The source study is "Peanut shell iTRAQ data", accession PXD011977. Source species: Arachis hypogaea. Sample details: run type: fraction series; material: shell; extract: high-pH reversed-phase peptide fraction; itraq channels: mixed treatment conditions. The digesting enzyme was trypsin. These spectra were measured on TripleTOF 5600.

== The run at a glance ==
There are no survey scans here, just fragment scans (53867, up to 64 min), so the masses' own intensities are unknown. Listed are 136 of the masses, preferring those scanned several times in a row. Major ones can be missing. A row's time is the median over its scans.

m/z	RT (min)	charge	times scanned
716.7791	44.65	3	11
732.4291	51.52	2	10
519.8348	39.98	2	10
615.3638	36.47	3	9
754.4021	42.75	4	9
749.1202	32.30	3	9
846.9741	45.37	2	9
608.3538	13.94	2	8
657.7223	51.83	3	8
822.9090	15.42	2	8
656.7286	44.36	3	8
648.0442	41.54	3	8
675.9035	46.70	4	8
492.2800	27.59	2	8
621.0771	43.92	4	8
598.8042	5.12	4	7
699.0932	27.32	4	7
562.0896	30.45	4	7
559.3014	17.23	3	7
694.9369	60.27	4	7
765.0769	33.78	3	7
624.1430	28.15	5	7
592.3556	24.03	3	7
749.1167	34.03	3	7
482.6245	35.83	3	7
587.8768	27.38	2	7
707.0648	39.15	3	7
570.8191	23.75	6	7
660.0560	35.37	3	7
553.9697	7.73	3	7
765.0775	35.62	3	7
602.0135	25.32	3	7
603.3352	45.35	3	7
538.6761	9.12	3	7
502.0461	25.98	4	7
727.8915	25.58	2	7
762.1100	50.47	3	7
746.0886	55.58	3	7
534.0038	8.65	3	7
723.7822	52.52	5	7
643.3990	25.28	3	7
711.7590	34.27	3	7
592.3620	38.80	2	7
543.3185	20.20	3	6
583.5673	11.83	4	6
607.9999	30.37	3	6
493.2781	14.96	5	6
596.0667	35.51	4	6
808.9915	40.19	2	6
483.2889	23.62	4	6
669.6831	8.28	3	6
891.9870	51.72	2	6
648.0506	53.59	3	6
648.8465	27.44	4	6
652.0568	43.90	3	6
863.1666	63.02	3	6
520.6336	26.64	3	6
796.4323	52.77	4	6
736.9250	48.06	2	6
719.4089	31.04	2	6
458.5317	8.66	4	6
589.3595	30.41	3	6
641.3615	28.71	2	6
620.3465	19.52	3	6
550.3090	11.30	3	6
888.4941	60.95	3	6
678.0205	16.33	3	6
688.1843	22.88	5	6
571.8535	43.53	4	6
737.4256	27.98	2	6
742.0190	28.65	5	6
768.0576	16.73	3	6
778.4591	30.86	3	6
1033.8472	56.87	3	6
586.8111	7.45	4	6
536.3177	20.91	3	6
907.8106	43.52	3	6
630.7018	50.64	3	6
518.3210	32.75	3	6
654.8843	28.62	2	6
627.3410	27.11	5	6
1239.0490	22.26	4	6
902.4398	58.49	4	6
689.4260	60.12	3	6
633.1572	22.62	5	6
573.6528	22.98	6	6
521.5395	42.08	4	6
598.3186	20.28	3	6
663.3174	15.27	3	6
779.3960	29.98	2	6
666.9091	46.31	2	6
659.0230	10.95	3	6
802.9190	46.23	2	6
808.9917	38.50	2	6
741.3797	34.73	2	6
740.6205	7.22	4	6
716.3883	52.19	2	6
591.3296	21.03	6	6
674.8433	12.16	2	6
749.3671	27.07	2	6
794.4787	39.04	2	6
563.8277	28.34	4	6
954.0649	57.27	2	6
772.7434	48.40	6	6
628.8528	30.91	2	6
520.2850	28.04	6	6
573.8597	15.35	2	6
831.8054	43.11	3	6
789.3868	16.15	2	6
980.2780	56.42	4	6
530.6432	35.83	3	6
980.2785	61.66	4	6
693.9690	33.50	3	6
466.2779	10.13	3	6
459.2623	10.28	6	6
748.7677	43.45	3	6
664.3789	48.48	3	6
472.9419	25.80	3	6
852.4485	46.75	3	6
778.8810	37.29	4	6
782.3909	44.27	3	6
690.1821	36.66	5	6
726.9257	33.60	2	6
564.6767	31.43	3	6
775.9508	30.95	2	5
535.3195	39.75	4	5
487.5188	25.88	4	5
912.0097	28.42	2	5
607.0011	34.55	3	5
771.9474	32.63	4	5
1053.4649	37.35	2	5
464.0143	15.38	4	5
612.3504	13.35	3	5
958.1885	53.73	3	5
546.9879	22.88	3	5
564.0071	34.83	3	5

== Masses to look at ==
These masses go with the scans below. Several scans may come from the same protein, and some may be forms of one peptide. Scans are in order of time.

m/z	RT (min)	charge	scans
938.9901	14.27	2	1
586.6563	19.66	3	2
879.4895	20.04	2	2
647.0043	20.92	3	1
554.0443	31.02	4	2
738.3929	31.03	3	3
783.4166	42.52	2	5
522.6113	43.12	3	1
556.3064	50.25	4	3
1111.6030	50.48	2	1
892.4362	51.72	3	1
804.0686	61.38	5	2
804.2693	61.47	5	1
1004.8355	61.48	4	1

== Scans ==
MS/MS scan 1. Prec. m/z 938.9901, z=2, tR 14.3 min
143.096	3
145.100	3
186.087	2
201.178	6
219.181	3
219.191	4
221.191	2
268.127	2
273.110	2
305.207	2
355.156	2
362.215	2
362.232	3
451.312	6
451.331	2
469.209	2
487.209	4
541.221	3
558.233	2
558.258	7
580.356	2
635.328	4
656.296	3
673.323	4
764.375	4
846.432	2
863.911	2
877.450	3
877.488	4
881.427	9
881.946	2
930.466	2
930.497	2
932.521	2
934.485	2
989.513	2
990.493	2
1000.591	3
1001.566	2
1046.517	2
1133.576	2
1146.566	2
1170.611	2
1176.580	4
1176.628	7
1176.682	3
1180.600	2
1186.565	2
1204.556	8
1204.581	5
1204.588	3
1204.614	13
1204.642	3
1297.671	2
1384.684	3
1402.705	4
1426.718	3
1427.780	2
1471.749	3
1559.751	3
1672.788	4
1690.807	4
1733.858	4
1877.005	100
Suggested sequence: (itraq8)-GSGEEIGTYVEK(itraq8)
Posterior probability: 0.90
Protein: NADH dehydrogenase [ubiquinone] iron-sulfur protein 1, mitochondrial (Ahy_A03g011295, A0A445DQB8)
Ions assigned: 1877.01 precursor, 451.31 y1, 764.38 b5, 635.33 b4, 1426.72 b11, 877.45 b6, 362.23 b1, 1297.67 b10, 934.49 b7, 580.36 y2, 930.50 precursor-NH3++, 1180.60 b9-H2O

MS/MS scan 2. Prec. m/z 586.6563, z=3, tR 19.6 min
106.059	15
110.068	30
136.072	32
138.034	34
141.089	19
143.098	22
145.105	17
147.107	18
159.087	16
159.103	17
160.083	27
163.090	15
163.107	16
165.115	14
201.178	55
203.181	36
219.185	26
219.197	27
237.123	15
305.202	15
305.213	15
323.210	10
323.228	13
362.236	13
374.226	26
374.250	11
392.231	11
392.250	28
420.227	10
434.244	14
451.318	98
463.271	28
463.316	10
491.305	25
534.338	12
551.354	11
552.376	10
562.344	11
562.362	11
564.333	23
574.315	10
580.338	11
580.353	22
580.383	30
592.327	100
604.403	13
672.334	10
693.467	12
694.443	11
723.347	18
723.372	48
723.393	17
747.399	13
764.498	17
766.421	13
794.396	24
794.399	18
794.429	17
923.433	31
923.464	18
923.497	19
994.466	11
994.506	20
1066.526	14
Suggested sequence: (itraq8)-SAEMAEAALEK(itraq8)
Posterior probability: 0.99
Protein: Uncharacterized protein (Ahy_B07g086242, A0A444Y998)
Ions assigned: 592.33 b3, 451.32 y1, 723.37 b4, 923.43 b6, 392.25 b1, 374.23 y4-NH3++, 564.33 a3, 580.35 y2, 794.40 b5, 305.21 tag ion, 994.47 b7, 562.34 y2-H2O, 574.32 b3-H2O

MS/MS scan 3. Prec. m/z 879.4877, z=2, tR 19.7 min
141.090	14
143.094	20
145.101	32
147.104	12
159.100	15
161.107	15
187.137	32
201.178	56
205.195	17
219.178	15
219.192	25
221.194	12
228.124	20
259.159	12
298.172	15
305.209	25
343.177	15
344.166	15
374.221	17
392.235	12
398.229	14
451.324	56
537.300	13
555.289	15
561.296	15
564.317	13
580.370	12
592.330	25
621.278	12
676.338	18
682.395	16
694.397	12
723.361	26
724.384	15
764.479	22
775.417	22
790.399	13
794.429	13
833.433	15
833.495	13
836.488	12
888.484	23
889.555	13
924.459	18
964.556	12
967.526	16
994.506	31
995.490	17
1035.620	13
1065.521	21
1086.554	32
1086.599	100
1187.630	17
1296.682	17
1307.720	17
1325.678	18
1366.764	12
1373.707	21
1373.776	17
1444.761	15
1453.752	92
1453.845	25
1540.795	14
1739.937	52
Same neutral mass as scan 2, in a different charge state and at about the same time. Shared peaks include scan 2's b3, b4 and y1.
Suggested sequence: (itraq8)-SAEMAEAALEK(itraq8)
Posterior probability: 0.90
Protein: Uncharacterized protein (Ahy_B07g086242, A0A444Y998)
Ions assigned: 451.32 y1, 723.36 b4, 592.33 b3, 764.48 y4, 1065.52 b8, 580.37 y2, 964.56 y6

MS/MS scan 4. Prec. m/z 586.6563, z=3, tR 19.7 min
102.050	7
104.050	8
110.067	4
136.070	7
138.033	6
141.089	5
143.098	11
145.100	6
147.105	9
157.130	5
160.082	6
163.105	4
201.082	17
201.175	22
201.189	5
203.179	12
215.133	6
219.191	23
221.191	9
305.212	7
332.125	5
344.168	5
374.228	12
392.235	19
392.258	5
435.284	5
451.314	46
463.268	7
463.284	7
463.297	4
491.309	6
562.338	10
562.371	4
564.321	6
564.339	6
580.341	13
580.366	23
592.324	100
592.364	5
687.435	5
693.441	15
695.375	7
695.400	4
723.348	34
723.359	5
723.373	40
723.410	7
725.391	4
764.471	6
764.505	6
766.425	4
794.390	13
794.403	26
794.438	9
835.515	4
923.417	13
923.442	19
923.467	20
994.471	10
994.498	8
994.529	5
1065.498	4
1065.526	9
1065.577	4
Same precursor as scan 2 and at about the same time. The peaks in common include scan 2's b3, b4, b5, b6, b7, y1 and y2.
Suggested sequence: (itraq8)-SAEMAEAALEK(itraq8)
Posterior probability: 0.99
Protein: Uncharacterized protein (Ahy_B07g086242, A0A444Y998)
Ions assigned: 592.32 b3, 451.31 y1, 794.40 b5, 580.37 y2, 923.44 b6, 693.44 y3, 374.23 y4-NH3++, 994.47 b7, 1065.53 b8, 104.05 Imm-M, 463.28 b2, 305.21 tag ion, 564.32 a3, 764.47 y4, 332.13 internal AEM, 435.28 a2, 723.36 b4, 835.52 y5

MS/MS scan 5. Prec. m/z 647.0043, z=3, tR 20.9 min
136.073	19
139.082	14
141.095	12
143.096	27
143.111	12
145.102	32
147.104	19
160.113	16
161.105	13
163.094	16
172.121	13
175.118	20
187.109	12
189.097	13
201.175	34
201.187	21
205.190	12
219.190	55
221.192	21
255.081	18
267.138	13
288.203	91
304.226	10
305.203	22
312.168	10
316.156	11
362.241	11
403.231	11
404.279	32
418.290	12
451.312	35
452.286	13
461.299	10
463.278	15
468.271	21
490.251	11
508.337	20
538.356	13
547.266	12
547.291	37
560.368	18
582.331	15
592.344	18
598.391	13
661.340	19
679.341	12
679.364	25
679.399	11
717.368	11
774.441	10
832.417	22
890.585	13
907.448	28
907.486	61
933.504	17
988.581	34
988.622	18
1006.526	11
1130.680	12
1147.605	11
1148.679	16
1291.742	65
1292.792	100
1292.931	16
Suggested sequence: (itraq8)-GTESIDVTDAVGSN(deam)IR
Posterior probability: 0.99
Protein: NADH dehydrogenase [ubiquinone] iron-sulfur protein 1, mitochondrial (Ahy_A03g011295, A0A445DQB8)
Ions assigned: 288.20 y2, 547.29 y5, 679.36 b4, 832.42 y8, 175.12 y1, 661.34 b4-H2O, 463.28 b2, 403.23 y3, 362.24 b1, 1006.53 b7, 774.44 b5-H2O

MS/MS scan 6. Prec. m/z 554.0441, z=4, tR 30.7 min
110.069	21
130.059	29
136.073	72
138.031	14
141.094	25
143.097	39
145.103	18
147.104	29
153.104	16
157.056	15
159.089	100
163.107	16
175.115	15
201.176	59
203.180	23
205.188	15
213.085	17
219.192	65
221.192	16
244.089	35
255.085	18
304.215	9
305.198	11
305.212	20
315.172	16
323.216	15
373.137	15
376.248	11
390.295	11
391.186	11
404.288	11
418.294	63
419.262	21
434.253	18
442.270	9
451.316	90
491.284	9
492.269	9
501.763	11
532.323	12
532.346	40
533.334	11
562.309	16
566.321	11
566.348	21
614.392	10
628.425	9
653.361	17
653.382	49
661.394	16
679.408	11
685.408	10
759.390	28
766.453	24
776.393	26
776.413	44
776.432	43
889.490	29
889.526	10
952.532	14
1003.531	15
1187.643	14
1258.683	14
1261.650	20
Suggested sequence: (itraq8)-LNEDINEEWISDK(itraq8)
Posterior probability: 0.99
Protein: NADH dehydrogenase [ubiquinone] iron-sulfur protein 1, mitochondrial (Ahy_A03g011295, A0A445DQB8)
Ions assigned: 451.32 y1, 418.29 b1, 653.38 y3, 776.41 b4, 532.35 b2, 889.49 b5, 759.39 b4-NH3, 766.45 y4, 566.35 y2, 305.21 tag ion, 661.39 b3, 1003.53 b6, 373.14 internal NEE, 952.53 y5, 390.30 a1

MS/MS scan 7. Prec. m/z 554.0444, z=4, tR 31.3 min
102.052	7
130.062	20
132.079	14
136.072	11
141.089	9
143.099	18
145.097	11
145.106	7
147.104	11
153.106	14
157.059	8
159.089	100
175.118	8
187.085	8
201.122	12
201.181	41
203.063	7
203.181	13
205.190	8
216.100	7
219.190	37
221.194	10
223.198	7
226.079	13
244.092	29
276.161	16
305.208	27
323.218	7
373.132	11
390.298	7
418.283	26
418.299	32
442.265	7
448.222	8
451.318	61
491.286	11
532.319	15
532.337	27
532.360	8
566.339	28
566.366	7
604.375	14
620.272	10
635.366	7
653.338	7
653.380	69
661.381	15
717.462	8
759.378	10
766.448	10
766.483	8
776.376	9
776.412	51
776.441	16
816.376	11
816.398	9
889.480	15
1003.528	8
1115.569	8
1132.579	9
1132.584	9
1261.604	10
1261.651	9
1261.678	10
Same precursor as scan 6. The peaks in common include that scan's b3, b4, b5, b6, y1, y2, y3 and y4.
Suggested sequence: (itraq8)-LNEDINEEWISDK(itraq8)
Posterior probability: 0.99
Protein: NADH dehydrogenase [ubiquinone] iron-sulfur protein 1, mitochondrial (Ahy_A03g011295, A0A445DQB8)
Ions assigned: 159.09 Imm-W, 653.38 y3, 451.32 y1, 776.41 b4, 418.30 b1, 244.09 internal NE, 566.34 y2, 532.34 b2, 889.48 b5, 661.38 b3, 226.08 internal NE-H2O, 201.12 internal IS, 373.13 internal NEE, 759.38 b4-NH3, 766.45 y4, 1261.60 b8, 1132.58 b7, 1115.57 b7-NH3, 1003.53 b6, 390.30 a1, 635.37 y3-H2O

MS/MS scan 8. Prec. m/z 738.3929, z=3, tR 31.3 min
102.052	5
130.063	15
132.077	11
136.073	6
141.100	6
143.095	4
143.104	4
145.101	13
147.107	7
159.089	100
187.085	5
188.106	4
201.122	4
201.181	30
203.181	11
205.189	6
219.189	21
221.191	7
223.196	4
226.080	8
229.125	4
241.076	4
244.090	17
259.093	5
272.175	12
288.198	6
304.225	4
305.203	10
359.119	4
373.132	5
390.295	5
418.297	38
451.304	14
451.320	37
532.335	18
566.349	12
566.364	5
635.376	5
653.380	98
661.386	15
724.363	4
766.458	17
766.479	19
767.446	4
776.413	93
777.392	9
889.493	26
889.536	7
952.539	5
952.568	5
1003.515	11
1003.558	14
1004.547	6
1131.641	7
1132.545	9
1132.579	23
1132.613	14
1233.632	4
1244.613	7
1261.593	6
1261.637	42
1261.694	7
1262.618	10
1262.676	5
Same neutral mass as scan 7, at another charge and at about the same time. The peaks in common include that scan's b3, b4, b5, b7, y1, y2, y3 and y4.
Suggested sequence: (itraq8)-LNEDINEEWISDK(itraq8)
Posterior probability: 0.99
Protein: NADH dehydrogenase [ubiquinone] iron-sulfur protein 1, mitochondrial (Ahy_A03g011295, A0A445DQB8)
Ions assigned: 159.09 Imm-W, 653.38 y3, 776.41 b4, 1261.64 b8, 418.30 b1, 451.32 y1, 889.49 b5, 1132.58 b7, 532.34 b2, 766.46 y4, 661.39 b3, 566.35 y2, 1244.61 b8-NH3, 952.54 y5, 635.38 y3-H2O, 390.30 a1, 259.09 internal EE, 1233.63 a8, 201.12 internal IS, 359.12 internal NED

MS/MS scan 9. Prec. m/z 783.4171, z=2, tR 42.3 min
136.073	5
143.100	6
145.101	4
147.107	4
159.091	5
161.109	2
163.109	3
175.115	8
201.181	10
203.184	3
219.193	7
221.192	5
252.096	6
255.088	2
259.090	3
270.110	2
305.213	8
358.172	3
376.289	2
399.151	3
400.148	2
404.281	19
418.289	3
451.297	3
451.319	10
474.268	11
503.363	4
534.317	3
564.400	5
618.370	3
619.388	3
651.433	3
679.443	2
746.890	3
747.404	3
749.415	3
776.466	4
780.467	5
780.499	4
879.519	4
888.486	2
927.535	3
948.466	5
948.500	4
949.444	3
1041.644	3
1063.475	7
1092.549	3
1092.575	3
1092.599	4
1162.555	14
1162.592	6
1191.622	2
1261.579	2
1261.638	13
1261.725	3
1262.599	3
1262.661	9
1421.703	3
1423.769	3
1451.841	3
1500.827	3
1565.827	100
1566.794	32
Suggested sequence: (itraq8)-VVDMVEDVAER
Posterior probability: 0.99
Protein: Uncharacterized protein (Ahy_B07g086242, A0A444Y998)
Ions assigned: 404.28 b1, 1162.56 y10, 474.27 y4, 1262.66 b9, 305.21 tag ion, 1063.48 y9, 749.42 b4, 1092.55 b7, 358.17 y3-NH3, 618.37 b3, 376.29 a1, 1191.62 b8

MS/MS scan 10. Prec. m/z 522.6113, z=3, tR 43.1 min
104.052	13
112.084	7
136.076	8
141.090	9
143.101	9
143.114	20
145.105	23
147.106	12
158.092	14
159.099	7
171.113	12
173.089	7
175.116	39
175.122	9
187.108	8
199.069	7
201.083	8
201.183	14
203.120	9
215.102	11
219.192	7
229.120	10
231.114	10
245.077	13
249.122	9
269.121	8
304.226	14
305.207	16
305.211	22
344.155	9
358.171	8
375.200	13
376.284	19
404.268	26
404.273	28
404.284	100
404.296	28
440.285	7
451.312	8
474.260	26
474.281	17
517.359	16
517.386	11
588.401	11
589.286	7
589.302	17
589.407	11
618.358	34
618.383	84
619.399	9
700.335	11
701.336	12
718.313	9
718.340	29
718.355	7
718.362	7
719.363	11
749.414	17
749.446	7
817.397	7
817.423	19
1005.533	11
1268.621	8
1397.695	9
The same neutral mass as scan 9, in a different charge state. Recurring here: that scan's b1, b3, b4 and y4.
Suggested sequence: (itraq8)-VVDMVEDVAER
Posterior probability: 0.99
Protein: Uncharacterized protein (Ahy_B07g086242, A0A444Y998)
Ions assigned: 404.28 b1, 618.38 b3, 175.12 y1, 718.34 y6, 474.26 y4, 376.28 a1, 749.41 b4, 589.30 y5, 158.09 y1-NH3, 245.08 internal ED, 104.05 Imm-M, 375.20 y3, 171.11 internal VA, 700.34 y6-H2O, 215.10 internal VD, 229.12 y4-NH3++, 358.17 y3-NH3, 187.11 internal VD-CO, 817.40 y7

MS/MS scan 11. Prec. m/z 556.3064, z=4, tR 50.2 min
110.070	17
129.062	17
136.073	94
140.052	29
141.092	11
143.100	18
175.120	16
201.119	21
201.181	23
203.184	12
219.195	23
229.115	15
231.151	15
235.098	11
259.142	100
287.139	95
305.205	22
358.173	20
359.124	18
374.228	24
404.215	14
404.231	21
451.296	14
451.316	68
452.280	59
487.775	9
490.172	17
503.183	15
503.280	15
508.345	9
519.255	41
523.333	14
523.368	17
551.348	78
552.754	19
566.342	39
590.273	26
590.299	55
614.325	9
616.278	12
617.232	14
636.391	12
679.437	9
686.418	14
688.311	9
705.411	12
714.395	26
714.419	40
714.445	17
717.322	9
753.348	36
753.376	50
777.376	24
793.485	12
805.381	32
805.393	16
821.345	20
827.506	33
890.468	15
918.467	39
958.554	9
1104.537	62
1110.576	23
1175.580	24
Suggested sequence: (itraq8)-FVYLMGADDINLDK(itraq8)
Posterior probability: 0.99
Protein: NADH dehydrogenase [ubiquinone] iron-sulfur protein 1, mitochondrial (Ahy_A03g011295, A0A445DQB8)
Ions assigned: 136.07 Imm-Y, 551.35 b2, 451.32 y1, 452.28 b1, 714.42 b3, 566.34 y2, 827.51 b4, 359.12 internal GADD, 523.37 a2, 686.42 a3, 793.49 y4, 679.44 y3, 958.55 b5

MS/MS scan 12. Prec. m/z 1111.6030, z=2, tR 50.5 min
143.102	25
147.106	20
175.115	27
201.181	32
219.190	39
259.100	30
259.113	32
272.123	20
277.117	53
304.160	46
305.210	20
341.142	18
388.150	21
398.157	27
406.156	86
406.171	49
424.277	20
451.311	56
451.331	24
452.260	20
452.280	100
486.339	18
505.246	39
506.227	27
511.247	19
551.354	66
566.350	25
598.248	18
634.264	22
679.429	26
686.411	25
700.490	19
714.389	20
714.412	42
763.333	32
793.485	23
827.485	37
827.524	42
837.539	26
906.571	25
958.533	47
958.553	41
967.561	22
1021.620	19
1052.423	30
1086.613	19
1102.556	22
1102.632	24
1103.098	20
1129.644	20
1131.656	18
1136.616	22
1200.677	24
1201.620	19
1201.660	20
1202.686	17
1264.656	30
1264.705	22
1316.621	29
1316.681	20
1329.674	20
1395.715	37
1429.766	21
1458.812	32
The same neutral mass as scan 11, in a different charge state and at about the same time. The peaks in common include that scan's b1, b2, b3, b5, y1, y2, y3 and y4.
Suggested sequence: (itraq8)-FVYLMGADDINLDK(itraq8)
Posterior probability: 0.99
Protein: NADH dehydrogenase [ubiquinone] iron-sulfur protein 1, mitochondrial (Ahy_A03g011295, A0A445DQB8)
Ions assigned: 452.28 b1, 551.35 b2, 451.31 y1, 958.53 b5, 714.41 b3, 1395.72 y10, 827.49 b4, 1264.66 y9, 679.43 y3, 566.35 y2, 686.41 a3, 906.57 y5, 793.49 y4, 1136.62 y7, 305.21 tag ion, 1103.10 precursor-NH3++, 1086.61 b7, 1201.62 b8

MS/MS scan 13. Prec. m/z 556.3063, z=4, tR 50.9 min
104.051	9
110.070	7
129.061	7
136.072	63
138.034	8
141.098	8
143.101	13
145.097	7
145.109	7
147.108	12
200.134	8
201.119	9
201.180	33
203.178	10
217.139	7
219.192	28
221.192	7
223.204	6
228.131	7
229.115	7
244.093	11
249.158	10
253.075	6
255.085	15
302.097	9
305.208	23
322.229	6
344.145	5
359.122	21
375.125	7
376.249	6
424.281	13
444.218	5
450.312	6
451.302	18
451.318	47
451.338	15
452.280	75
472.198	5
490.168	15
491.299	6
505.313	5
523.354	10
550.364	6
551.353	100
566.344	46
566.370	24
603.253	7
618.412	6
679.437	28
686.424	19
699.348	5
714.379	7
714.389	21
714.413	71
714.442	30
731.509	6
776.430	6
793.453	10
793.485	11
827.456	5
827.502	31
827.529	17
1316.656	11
The same precursor as scan 11. Shared peaks include scan 11's b1, b2, b3, b4, y1, y2, y3 and y4.
Suggested sequence: (itraq8)-FVYLMGADDINLDK(itraq8)
Posterior probability: 0.99
Protein: NADH dehydrogenase [ubiquinone] iron-sulfur protein 1, mitochondrial (Ahy_A03g011295, A0A445DQB8)
Ions assigned: 551.35 b2, 452.28 b1, 714.41 b3, 451.32 y1, 566.34 y2, 827.50 b4, 679.44 y3, 359.12 internal GADD, 686.42 a3, 424.28 a1, 244.09 internal GAD, 1316.66 b9, 793.49 y4, 523.35 a2, 302.10 internal ADD, 104.05 Imm-M, 344.15 internal DDI

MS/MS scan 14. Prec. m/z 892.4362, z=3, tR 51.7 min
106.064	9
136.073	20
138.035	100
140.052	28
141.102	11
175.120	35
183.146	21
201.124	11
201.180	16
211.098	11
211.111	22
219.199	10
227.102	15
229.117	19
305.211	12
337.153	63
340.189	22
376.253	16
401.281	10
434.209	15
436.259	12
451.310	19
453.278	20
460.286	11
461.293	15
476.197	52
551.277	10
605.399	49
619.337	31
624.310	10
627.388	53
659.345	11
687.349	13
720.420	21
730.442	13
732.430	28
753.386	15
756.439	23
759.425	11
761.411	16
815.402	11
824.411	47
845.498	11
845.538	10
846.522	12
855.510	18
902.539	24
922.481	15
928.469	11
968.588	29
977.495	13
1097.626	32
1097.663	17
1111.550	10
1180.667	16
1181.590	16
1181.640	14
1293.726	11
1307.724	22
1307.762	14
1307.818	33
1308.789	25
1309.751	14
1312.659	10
Suggested sequence: (itraq8)-MDTTAFGTAVENFYM(ox)TDAITR
Posterior probability: 0.90
Protein: a variant or close relative of NADH dehydrogenase [ubiquinone] iron-sulfur protein 1, mitochondrial (Ahy_A03g011295, A0A445DQB8)
Ions assigned: 824.41 b5, 175.12 y1, 136.07 Imm-Y, 753.39 b4, 436.26 b1, 305.21 tag ion, 659.35 y6-NH3, 460.29 y4, 551.28 b2, 1111.55 b8-H2O

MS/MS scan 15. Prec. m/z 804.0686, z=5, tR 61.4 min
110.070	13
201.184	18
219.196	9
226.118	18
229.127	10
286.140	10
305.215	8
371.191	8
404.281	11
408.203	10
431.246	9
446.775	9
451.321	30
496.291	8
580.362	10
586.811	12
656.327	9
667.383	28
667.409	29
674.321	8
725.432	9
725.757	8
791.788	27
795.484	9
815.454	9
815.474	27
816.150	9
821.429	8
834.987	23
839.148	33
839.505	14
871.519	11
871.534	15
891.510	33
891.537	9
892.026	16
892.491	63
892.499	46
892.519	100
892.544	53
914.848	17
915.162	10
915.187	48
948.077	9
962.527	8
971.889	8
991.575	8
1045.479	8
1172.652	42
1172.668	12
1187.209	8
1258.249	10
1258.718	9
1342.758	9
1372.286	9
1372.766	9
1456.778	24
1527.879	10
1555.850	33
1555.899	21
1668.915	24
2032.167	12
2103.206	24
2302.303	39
Suggested sequence: (itraq8)-VVRPDWNGLNVLLLHAAQAAALDLGLVPQSEK(itraq8)
Posterior probability: 0.90
Protein: NADH dehydrogenase [ubiquinone] iron-sulfur protein 1, mitochondrial (Ahy_A03g011295, A0A445DQB8)
Ions assigned: 892.52 y23+++, 915.19 b23+++ iso1, 892.50 y5, 451.32 y1, 1555.90 y12-H2O, 914.85 b23+++, 871.53 b5, 110.07 Imm-H, 404.28 b1, 580.36 y2, 408.20 internal HAAQ, 286.14 internal DLG, 1372.77 y10-NH3, 371.19 internal AALD, 496.29 y6++, 991.58 y6, 305.22 tag ion

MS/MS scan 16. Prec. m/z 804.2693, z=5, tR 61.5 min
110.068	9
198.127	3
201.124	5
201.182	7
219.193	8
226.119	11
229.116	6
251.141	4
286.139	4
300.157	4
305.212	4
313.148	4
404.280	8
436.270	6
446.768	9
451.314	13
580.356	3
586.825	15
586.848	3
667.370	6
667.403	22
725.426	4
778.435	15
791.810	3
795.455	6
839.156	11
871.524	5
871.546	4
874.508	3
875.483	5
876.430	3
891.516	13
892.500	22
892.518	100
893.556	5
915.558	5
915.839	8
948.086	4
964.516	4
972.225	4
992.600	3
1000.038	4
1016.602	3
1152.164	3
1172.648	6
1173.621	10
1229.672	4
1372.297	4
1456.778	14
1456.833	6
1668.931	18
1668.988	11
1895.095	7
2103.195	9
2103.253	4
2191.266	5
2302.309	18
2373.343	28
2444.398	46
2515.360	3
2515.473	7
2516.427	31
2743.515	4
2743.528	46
Compared with scan 15, the neutral mass is about 1.00 Da heavier. Recurring here: scan 15's b1, b5, y1, y2, y5 and y23+++.
Suggested sequence: (itraq8)-VVRPDWN(deam)GLNVLLLHAAQAAALDLGLVPQSEK(itraq8)
Posterior probability: 0.98
Protein: NADH dehydrogenase [ubiquinone] iron-sulfur protein 1, mitochondrial (Ahy_A03g011295, A0A445DQB8)
Ions assigned: 892.52 y23+++, 2444.40 b20, 2373.34 b19, 667.40 y3, 892.50 y5, 1668.93 b12, 2302.31 b18, 778.44 b11++, 586.83 b7++, 1456.78 b10, 451.31 y1, 891.52 b13++, 226.12 internal PQ, 839.16 b21+++, 2103.20 b16, 404.28 b1, 1895.10 b14, 795.46 y4, 1172.65 b7, 436.27 b5++, 875.48 y5-NH3, 871.52 b5, 725.43 b17+++, 286.14 internal N(deam)GL, 300.16 internal ALD, 305.21 tag ion, 1229.67 b8, 2743.52 b23, 1016.60 b15++, 2515.36 b21, 580.36 y2, 874.51 y5-H2O

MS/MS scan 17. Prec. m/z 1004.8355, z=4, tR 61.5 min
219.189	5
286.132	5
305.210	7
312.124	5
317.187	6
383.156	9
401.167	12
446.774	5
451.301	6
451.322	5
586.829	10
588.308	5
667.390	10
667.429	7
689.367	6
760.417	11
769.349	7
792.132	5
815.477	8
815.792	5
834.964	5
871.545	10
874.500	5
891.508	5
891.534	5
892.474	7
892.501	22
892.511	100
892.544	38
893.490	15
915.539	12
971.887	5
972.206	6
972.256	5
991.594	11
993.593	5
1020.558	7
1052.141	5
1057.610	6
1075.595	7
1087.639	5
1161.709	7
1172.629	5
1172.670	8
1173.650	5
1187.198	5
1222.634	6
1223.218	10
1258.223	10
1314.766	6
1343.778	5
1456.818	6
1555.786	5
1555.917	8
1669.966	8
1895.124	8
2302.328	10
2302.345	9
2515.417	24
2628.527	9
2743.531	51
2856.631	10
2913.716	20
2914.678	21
The same neutral mass as scan 15, at another charge and at about the same time. The peaks in common include scan 15's b5, y1, y5 and y23+++.
Suggested sequence: (itraq8)-VVRPDWNGLNVLLLHAAQAAALDLGLVPQSEK(itraq8)
Posterior probability: 0.60
Protein: NADH dehydrogenase [ubiquinone] iron-sulfur protein 1, mitochondrial (Ahy_A03g011295, A0A445DQB8), if the peptide is right
Ions assigned: 892.51 y23+++, 892.50 y5, 871.55 b5, 1223.22 y21-NH3++, 667.39 y3, 1555.92 y12-H2O, 305.21 tag ion, 1057.61 b6, 1456.82 b25++, 451.32 y1, 874.50 y5-H2O, 1087.64 y7-NH3

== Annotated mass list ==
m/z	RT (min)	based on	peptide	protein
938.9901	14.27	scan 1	(itraq8)-GSGEEIGTYVEK(itraq8)	NADH dehydrogenase [ubiquinone] iron-sulfur protein 1, mitochondrial (A0A445DQB8)
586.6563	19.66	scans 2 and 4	(itraq8)-SAEMAEAALEK(itraq8)	Uncharacterized protein (A0A444Y998)
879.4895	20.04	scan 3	(itraq8)-SAEMAEAALEK(itraq8)	Uncharacterized protein (A0A444Y998)
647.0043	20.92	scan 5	(itraq8)-GTESIDVTDAVGSN(deam)IR	NADH dehydrogenase [ubiquinone] iron-sulfur protein 1, mitochondrial (A0A445DQB8)
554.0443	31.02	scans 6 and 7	(itraq8)-LNEDINEEWISDK(itraq8)	NADH dehydrogenase [ubiquinone] iron-sulfur protein 1, mitochondrial (A0A445DQB8)
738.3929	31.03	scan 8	(itraq8)-LNEDINEEWISDK(itraq8)	NADH dehydrogenase [ubiquinone] iron-sulfur protein 1, mitochondrial (A0A445DQB8)
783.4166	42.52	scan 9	(itraq8)-VVDMVEDVAER	Uncharacterized protein (A0A444Y998)
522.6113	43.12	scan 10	(itraq8)-VVDMVEDVAER	Uncharacterized protein (A0A444Y998)
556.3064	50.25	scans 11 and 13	(itraq8)-FVYLMGADDINLDK(itraq8)	NADH dehydrogenase [ubiquinone] iron-sulfur protein 1, mitochondrial (A0A445DQB8)
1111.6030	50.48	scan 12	(itraq8)-FVYLMGADDINLDK(itraq8)	NADH dehydrogenase [ubiquinone] iron-sulfur protein 1, mitochondrial (A0A445DQB8)
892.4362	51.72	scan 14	(itraq8)-MDTTAFGTAVENFYM(ox)TDAITR	a variant or close relative of NADH dehydrogenase [ubiquinone] iron-sulfur protein 1, mitochondrial (A0A445DQB8)
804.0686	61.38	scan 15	(itraq8)-VVRPDWNGLNVLLLHAAQAAALDLGLVPQSEK(itraq8)	NADH dehydrogenase [ubiquinone] iron-sulfur protein 1, mitochondrial (A0A445DQB8)
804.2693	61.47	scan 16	(itraq8)-VVRPDWN(deam)GLNVLLLHAAQAAALDLGLVPQSEK(itraq8)	NADH dehydrogenase [ubiquinone] iron-sulfur protein 1, mitochondrial (A0A445DQB8)
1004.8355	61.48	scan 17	(itraq8)-VVRPDWNGLNVLLLHAAQAAALDLGLVPQSEK(itraq8) (uncertain)	NADH dehydrogenase [ubiquinone] iron-sulfur protein 1, mitochondrial (A0A445DQB8), if the peptide is right

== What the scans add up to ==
- Scans 1, 5, 6, 7, 8, 11, 12, 13, 14, 15 and 16: 6 peptides of NADH dehydrogenase [ubiquinone] iron-sulfur protein 1, mitochondrial (Ahy_A03g011295, A0A445DQB8) or of its close relatives. Scan 17 may belong here too.
- Scans 2, 3, 4, 9 and 10: 2 peptides of Uncharacterized protein (Ahy_B07g086242, A0A444Y998). These scans cover residues 146-156 and 190-200 of its 231 residues.